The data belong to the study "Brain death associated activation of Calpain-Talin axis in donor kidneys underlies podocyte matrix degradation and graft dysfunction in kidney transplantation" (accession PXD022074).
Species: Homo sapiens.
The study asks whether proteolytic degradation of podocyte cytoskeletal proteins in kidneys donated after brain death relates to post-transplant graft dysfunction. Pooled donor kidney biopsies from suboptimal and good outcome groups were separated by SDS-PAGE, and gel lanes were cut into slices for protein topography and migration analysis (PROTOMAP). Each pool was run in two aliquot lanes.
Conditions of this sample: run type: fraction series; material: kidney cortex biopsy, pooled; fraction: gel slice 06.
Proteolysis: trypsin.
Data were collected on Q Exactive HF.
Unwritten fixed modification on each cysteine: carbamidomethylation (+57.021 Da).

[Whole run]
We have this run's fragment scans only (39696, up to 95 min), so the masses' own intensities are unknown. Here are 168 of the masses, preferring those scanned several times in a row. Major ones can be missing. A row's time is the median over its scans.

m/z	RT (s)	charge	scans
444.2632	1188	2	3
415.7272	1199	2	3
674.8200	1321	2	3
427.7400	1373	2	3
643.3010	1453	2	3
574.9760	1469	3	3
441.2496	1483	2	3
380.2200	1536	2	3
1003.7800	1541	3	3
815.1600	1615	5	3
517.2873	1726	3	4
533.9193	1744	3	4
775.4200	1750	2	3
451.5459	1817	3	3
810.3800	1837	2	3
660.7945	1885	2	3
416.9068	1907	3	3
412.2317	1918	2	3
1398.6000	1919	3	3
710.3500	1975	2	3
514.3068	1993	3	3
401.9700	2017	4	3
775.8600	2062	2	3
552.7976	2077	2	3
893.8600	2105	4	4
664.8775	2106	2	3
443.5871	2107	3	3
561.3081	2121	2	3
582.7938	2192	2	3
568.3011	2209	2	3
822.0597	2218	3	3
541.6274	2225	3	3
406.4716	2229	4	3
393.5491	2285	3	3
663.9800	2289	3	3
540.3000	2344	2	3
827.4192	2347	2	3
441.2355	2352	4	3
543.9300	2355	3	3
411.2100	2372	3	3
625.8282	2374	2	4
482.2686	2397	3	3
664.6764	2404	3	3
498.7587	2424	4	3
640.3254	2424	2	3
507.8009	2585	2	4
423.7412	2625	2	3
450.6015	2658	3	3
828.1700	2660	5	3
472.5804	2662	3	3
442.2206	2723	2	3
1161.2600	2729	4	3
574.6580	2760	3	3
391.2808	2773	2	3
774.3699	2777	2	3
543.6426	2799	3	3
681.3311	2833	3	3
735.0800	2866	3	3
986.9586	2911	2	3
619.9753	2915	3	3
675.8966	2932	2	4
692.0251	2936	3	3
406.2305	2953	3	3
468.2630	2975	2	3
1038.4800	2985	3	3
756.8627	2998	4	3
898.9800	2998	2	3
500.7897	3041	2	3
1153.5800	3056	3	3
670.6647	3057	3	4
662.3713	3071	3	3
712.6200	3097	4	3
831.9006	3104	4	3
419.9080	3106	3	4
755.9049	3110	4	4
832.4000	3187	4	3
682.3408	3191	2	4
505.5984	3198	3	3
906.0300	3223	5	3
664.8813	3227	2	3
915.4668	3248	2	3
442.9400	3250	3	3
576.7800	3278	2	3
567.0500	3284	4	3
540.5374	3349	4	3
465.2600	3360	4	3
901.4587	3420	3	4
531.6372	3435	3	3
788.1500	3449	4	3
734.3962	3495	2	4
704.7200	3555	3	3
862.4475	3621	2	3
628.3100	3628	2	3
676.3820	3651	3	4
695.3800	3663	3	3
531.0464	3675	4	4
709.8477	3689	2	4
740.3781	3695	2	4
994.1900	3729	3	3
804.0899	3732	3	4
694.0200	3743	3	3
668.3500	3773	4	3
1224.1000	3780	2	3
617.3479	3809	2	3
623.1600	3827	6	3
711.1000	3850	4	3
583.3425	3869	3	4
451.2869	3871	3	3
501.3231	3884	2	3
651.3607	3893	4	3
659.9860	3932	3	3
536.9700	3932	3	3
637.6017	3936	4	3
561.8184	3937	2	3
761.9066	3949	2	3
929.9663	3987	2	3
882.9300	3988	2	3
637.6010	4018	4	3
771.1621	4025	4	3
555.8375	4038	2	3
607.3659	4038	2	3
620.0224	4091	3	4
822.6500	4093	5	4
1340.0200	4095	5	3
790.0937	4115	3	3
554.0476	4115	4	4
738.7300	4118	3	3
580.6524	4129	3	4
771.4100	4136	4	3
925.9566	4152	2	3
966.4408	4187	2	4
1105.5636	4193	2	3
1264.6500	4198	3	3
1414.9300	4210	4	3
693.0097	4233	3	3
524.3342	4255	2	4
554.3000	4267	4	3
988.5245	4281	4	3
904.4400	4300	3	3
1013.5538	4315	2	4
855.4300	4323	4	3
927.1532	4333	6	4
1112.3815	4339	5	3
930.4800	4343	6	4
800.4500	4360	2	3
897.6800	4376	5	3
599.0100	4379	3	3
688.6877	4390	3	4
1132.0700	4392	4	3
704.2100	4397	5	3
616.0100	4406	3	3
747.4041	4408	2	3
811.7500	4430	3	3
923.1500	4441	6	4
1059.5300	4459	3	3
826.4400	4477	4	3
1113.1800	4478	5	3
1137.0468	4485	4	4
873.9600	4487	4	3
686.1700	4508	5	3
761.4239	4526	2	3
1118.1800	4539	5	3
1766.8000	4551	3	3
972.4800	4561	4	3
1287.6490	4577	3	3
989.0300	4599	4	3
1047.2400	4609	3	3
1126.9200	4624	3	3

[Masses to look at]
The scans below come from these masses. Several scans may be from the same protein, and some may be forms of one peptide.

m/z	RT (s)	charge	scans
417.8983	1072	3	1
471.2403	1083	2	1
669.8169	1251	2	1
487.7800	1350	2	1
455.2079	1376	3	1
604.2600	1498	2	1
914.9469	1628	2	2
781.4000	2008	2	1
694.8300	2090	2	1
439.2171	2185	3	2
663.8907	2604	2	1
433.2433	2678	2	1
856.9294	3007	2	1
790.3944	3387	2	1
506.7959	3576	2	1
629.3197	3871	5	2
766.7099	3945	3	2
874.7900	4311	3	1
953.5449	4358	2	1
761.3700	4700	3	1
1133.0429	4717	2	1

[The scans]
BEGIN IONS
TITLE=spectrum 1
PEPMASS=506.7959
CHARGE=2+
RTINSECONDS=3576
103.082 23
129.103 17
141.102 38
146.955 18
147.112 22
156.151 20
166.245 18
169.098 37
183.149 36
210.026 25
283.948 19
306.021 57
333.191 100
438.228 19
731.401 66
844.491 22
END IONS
Fragment ions:
147.11 y1
333.19 y2
731.40 y6
844.49 y7
169.10 b2
129.10 y1-H2O
141.10 a2
Hits:
1) APLGLLDWK: 99%

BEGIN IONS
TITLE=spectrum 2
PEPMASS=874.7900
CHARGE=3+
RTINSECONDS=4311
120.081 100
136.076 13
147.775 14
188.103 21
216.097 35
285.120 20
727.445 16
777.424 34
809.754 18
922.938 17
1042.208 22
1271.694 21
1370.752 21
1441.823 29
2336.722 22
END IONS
Fragment ions:
1271.69 y11
1370.75 y12
1441.82 y13
216.10 b2
285.12 b3-H2O
188.10 a2
120.08 immonium F
Hits:
1) NTSVSMVDFSIAVENQLSGNLLRK: 60%

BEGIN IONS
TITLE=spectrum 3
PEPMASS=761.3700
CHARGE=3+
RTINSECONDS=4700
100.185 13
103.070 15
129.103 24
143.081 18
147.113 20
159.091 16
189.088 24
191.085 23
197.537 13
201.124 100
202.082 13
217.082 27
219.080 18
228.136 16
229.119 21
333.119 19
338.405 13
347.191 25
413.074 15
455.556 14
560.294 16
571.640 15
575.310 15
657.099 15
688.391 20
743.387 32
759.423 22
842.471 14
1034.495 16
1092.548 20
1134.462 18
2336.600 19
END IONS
Fragment ions:
147.11 y1
347.19 y3
575.31 y5
688.39 y6
759.42 y7
217.08 b2
1134.46 b9
129.10 y1-H2O
189.09 a2
159.09 immonium W
Hits:
1) SEMEKWVEDIQM[Oxidation]AIDLAEK isolated at M+1: 80%
2) SEM[Oxidation]EKWVEDIQMAIDLAEK isolated at M+1: 10%
Localization is not certain.

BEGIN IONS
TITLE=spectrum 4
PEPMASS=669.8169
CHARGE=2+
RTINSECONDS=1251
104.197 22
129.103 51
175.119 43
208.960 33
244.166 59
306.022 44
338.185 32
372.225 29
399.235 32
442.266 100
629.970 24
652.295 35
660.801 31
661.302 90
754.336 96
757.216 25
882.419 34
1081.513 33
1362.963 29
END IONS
Fragment ions:
175.12 y1
338.19 y2
754.34 y6
882.42 y7
1081.51 y9
660.80 precursor-H2O++
661.30 precursor-NH3++
Hits:
1) QEAQKTDAEYR: 99%

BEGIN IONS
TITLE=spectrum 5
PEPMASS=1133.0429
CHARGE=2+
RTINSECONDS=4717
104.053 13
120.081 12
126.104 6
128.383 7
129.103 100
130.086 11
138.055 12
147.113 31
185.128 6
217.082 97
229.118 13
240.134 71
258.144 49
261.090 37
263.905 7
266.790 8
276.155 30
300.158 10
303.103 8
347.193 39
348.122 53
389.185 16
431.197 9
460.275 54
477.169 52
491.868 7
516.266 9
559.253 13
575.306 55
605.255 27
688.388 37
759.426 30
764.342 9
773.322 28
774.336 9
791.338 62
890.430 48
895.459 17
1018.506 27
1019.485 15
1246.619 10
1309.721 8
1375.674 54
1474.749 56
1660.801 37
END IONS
Fragment ions:
147.11 y1
276.16 y2
347.19 y3
460.28 y4
575.31 y5
688.39 y6
759.43 y7
1018.51 y9
1246.62 y11
1375.67 y12
1474.75 y13
1660.80 y14
217.08 b2
348.12 b3
477.17 b4
605.26 b5
791.34 b6
129.10 y1-H2O
130.09 y1-NH3
258.14 y2-H2O
773.32 b6-H2O
185.13 internal-AI
229.12 internal-VE
261.09 internal-EM
300.16 internal-AID
389.19 internal-MEK
431.20 internal-MAID
104.05 immonium M
Hits:
1) SEMEKWVEDIQMAIDLAEK: 99%

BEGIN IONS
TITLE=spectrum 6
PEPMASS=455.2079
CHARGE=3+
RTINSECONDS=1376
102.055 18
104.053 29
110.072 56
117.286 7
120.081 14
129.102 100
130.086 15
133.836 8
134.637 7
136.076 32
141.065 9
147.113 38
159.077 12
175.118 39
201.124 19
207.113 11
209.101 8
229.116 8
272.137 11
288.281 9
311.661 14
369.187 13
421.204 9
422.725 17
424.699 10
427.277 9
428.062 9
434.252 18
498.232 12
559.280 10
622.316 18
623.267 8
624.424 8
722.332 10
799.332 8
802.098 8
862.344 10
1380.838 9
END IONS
Fragment ions:
175.12 y1
434.25 y3
622.32 y5
311.66 y5++
272.14 b2
369.19 b3
498.23 b4
102.06 immonium E
104.05 immonium M
Hits:
1) RDPEEDGMMKR: 99%

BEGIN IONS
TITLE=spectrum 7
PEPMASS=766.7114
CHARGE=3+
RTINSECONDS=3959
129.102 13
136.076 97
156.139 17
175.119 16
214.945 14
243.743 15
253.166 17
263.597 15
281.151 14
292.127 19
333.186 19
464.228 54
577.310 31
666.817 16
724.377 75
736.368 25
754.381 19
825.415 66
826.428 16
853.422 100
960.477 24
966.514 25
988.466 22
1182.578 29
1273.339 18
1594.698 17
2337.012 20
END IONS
Fragment ions:
175.12 y1
333.19 y3
464.23 y4
577.31 y5
724.38 y6
853.42 y7
966.51 y8
1182.58 y10
754.38 b7
825.42 b8
666.82 b12++
253.17 b2-NH3
736.37 b7-H2O
292.13 internal-YQ
136.08 immonium Y
Hits:
1) LRPDANSAYQDTLEFLMASR: 99%

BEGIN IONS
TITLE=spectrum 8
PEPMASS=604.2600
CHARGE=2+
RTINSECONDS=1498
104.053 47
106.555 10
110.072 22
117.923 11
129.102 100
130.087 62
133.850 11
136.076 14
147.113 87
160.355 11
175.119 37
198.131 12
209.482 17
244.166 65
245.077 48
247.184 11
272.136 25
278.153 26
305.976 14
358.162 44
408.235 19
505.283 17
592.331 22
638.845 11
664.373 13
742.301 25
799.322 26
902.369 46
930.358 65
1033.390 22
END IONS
Fragment ions:
147.11 y1
278.15 y2
272.14 b2
742.30 b6
799.32 b7
930.36 b8
129.10 y1-H2O
130.09 y1-NH3
1033.39 y9-H2O
902.37 a8
245.08 internal-ED
104.05 immonium M
Hits:
1) RDPEEDGMMK: 99%

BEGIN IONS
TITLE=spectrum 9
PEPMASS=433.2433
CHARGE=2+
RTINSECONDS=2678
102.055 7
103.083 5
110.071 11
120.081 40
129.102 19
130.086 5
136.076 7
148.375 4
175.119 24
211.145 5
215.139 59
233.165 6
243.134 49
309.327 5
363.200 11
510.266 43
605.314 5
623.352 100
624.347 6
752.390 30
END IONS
Fragment ions:
175.12 y1
363.20 y3
510.27 y4
623.35 y5
752.39 y6
243.13 b2
215.14 a2
102.06 immonium E
120.08 immonium F
Hits:
1) LELFTSR: 99%

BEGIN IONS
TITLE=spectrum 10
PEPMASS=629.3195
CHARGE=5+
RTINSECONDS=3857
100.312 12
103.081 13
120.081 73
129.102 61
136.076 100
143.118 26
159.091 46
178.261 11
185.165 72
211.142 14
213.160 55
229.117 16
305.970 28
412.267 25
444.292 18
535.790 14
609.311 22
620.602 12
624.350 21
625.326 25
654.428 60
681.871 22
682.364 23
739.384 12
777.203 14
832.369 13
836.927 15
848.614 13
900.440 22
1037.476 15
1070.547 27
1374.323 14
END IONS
Fragment ions:
412.27 y3
624.35 y5
900.44 y7
1070.55 y9
535.79 y9++
609.31 y10++
213.16 b2
625.33 b11++
681.87 b12++
129.10 y1-H2O
185.17 a2
229.12 internal-LD
120.08 immonium F
136.08 immonium Y
Hits:
1) VLLDAVCNHLNLVEGDYFGLEFPDHKK: 90%

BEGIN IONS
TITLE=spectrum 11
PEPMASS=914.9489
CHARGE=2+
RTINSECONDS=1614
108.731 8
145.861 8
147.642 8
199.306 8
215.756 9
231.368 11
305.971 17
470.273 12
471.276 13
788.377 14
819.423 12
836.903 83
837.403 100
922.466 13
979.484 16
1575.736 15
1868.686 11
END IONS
Fragment ions:
819.42 y8
979.48 y9
Hits:
1) LPHKDGNSCNVGSPFAK isolated at M+1: 60%

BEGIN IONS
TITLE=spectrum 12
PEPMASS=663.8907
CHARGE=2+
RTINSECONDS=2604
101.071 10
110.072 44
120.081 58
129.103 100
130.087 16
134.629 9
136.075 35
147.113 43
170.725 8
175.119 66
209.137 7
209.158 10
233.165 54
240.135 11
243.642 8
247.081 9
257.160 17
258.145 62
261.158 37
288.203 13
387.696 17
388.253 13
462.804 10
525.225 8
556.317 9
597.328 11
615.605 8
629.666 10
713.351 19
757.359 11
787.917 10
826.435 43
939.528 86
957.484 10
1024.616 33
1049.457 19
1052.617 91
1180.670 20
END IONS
Fragment ions:
147.11 y1
388.25 y3
713.35 b6
826.44 b7
939.53 b8
1052.62 b9
1180.67 b10
129.10 y1-H2O
130.09 y1-NH3
257.16 y2-H2O
258.15 y2-NH3
1024.62 a9
101.07 immonium Q
Hits:
1) ANERLELLLQK: 99%

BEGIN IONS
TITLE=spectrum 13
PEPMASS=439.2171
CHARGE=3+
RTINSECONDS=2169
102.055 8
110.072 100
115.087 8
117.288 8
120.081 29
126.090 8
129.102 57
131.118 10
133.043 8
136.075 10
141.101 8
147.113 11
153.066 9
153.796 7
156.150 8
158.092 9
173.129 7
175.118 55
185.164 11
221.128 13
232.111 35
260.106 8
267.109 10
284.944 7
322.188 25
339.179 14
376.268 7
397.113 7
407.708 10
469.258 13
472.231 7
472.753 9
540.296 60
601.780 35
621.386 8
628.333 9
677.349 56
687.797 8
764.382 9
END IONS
Fragment ions:
175.12 y1
322.19 y2
469.26 y3
540.30 y4
677.35 y5
339.18 y5++
407.71 y6++
472.23 y7++
601.78 y9++
158.09 y1-NH3
232.11 internal-CV-CO
260.11 internal-CV
267.11 internal-EH
102.06 immonium E
110.07 immonium H
120.08 immonium F
133.04 immonium C(cam)
Hits:
1) ICVEHHAFFR: 99%

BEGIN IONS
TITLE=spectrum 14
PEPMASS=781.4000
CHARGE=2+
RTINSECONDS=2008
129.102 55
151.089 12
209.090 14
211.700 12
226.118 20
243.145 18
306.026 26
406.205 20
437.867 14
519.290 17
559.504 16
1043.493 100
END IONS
Fragment ions:
1043.49 y9
243.15 b2
406.21 b3
519.29 b4
129.10 y1-H2O
226.12 b2-NH3
Hits:
1) NKYIPQQDALEDK: 90%

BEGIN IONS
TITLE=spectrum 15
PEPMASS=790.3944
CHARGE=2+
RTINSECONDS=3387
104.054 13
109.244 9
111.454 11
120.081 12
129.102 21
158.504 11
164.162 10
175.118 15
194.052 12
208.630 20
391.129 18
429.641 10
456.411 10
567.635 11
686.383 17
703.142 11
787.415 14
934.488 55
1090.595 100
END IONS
Fragment ions:
175.12 y1
686.38 y6
934.49 y8
1090.60 y10
391.13 b4
104.05 immonium M
120.08 immonium F
Hits:
1) SDMGVGVFTPTIEAR: 90%

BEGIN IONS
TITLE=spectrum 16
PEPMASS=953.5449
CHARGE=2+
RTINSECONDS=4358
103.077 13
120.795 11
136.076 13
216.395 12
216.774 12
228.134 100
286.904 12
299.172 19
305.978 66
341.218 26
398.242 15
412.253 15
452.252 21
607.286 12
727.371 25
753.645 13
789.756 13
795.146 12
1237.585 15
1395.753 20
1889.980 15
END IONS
Fragment ions:
452.25 y4
727.37 y6
1395.75 y13
228.13 b2
341.22 b3
412.25 b4
299.17 internal-NLA
Hits:
1) INLAVANTGILVFQGFTK: 90%

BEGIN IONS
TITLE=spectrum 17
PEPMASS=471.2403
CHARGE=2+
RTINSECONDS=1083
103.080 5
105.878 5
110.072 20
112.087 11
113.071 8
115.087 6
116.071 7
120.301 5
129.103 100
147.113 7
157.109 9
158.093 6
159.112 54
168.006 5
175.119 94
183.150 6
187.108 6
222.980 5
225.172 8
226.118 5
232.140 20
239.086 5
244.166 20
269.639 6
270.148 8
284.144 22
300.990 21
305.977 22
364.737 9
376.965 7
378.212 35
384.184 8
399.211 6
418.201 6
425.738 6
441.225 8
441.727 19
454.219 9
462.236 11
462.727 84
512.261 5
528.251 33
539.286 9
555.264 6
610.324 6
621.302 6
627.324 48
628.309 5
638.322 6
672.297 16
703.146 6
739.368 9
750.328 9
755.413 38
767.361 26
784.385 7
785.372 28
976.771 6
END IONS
Fragment ions:
175.12 y1
512.26 y4
672.30 y5
785.37 y6
284.14 b4++
638.32 b5
767.36 b6
384.18 b6++
157.11 y1-H2O
158.09 y1-NH3
621.30 b5-NH3
750.33 b6-NH3
610.32 a5
739.37 a6
462.24 precursor-H2O++
462.73 precursor-NH3++
110.07 immonium H
112.09 immonium R-NH3
Hits:
1) RLCHAER: 99%

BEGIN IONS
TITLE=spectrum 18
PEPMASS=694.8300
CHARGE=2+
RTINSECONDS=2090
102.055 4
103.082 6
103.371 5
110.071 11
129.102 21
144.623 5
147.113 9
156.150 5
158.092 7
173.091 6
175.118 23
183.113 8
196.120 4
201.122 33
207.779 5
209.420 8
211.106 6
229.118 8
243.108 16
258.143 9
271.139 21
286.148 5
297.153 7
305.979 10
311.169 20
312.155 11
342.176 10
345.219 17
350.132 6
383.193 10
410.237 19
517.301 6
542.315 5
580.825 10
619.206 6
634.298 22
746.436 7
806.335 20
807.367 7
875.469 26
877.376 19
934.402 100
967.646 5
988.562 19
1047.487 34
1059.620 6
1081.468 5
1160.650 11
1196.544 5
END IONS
Fragment ions:
175.12 y1
634.30 y5
806.34 y7
877.38 y8
934.40 y9
1047.49 y10
271.14 b3
342.18 b4
158.09 y1-NH3
1196.54 b13-H2O
129.10 a2
243.11 internal-GNA
102.06 immonium E
Hits:
1) VGNALGAGDMEQAR: 99%

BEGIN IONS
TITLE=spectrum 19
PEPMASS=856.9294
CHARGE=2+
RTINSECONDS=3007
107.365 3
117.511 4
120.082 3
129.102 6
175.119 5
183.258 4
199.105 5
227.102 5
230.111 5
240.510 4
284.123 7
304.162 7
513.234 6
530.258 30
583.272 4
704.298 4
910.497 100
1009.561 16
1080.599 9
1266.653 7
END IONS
Fragment ions:
175.12 y1
304.16 y2
530.26 y4
910.50 y8
1009.56 y9
1080.60 y10
1266.65 y12
704.30 b7
513.23 y4-NH3
199.11 internal-PE-CO
227.10 internal-PE
284.12 internal-GPE
583.27 internal-PEGEAV
Hits:
1) YGPEGEAVPVAIPEER: 90%

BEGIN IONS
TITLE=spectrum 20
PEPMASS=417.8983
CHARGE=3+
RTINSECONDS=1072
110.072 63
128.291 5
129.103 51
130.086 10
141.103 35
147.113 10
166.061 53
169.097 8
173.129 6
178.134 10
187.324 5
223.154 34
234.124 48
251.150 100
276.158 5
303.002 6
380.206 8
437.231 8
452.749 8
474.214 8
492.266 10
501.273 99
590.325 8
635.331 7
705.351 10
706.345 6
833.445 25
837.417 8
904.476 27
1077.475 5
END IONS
Fragment ions:
147.11 y1
590.33 y5
705.35 y6
833.45 y7
904.48 y8
452.75 y8++
501.27 y9++
380.21 y10+++
251.15 b2
129.10 y1-H2O
130.09 y1-NH3
492.27 y9-H2O++
223.15 a2
141.10 internal-PA-CO
169.10 internal-PA
110.07 immonium H
Hits:
1) LHPAKDREGTK: 99%

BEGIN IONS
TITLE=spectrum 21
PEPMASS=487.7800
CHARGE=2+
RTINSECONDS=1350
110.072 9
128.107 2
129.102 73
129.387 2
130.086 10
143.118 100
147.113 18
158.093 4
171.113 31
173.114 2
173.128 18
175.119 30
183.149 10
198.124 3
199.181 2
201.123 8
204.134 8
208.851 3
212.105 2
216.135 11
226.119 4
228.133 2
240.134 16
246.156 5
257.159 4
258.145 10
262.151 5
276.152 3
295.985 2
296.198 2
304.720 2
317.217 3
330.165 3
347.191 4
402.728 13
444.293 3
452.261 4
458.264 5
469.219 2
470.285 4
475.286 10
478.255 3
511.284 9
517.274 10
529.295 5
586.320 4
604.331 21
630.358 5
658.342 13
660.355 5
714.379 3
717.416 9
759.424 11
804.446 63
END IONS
Fragment ions:
147.11 y1
276.15 y2
347.19 y3
475.29 y4
604.33 y5
717.42 y6
804.45 y7
402.73 y7++
452.26 y8++
171.11 b2
258.15 b3
129.10 y1-H2O
130.09 y1-NH3
330.17 y3-NH3
458.26 y4-NH3
586.32 y5-H2O
240.13 b3-H2O
143.12 a2
173.13 internal-SI-CO
201.12 internal-SI
Hits:
1) AVSIEKAEK: 99%

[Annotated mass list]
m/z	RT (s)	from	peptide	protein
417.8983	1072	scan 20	LHPAKDREGTK	FARP1
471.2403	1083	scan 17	RLCHAER	CYFIP1 (or a close relative)
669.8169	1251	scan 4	QEAQKTDAEYR	CYFIP1
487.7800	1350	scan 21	AVSIEKAEK	KIAA1217
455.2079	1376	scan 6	RDPEEDGMMKR	STAG2
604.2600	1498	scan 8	RDPEEDGMMK	STAG2
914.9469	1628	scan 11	LPHKDGNSCNVGSPFAK isolated at M+1 (uncertain)	POLG, if the peptide is right
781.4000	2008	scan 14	NKYIPQQDALEDK	FARP1
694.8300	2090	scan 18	VGNALGAGDMEQAR	SLC47A1
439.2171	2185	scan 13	ICVEHHAFFR	FARP1
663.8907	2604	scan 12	ANERLELLLQK	STAG2 (or a close relative)
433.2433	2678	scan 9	LELFTSR	STAG2 (or a close relative)
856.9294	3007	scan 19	YGPEGEAVPVAIPEER	POLG
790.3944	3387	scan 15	SDMGVGVFTPTIEAR	PTPRF
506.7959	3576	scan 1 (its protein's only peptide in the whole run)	APLGLLDWK	SLC13A2 (rests on one peptide)
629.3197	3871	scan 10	VLLDAVCNHLNLVEGDYFGLEFPDHKK	FARP1
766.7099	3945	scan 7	LRPDANSAYQDTLEFLMASR	FARP1
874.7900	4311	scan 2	NTSVSMVDFSIAVENQLSGNLLRK (uncertain)	FARP1, if the peptide is right
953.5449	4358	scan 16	INLAVANTGILVFQGFTK	FARP1
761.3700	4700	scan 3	SEMEKWVEDIQM[Oxidation]AIDLAEK isolated at M+1 (site uncertain)	FARP1
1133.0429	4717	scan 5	SEMEKWVEDIQMAIDLAEK	FARP1

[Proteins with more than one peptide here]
- Scans 3, 5, 7, 10, 13, 14, 16 and 20: 7 peptides of FERM, ARHGEF and pleckstrin domain-containing protein 1 (FARP1, Q9Y4F1). These scans cover residues 64-90, 183-195, 229-257, 280-299, 308-317 and 842-860 of its 1045 residues. Scan 2 may belong here too.
- Scans 4 and 17: 2 peptides of Cytoplasmic FMR1-interacting protein 1 (CYFIP1, Q7L576). These scans cover residues 142-148 and 378-388 of its 1253 residues. 1 of the peptides could also come from a close relative.
- Scans 6, 8, 9 and 12: 4 peptides of Cohesin subunit SA-2 (STAG2, Q8N3U4). These scans cover residues 260-270, 364-370 and 440-450 of its 1231 residues. 2 of the peptides could also come from a close relative.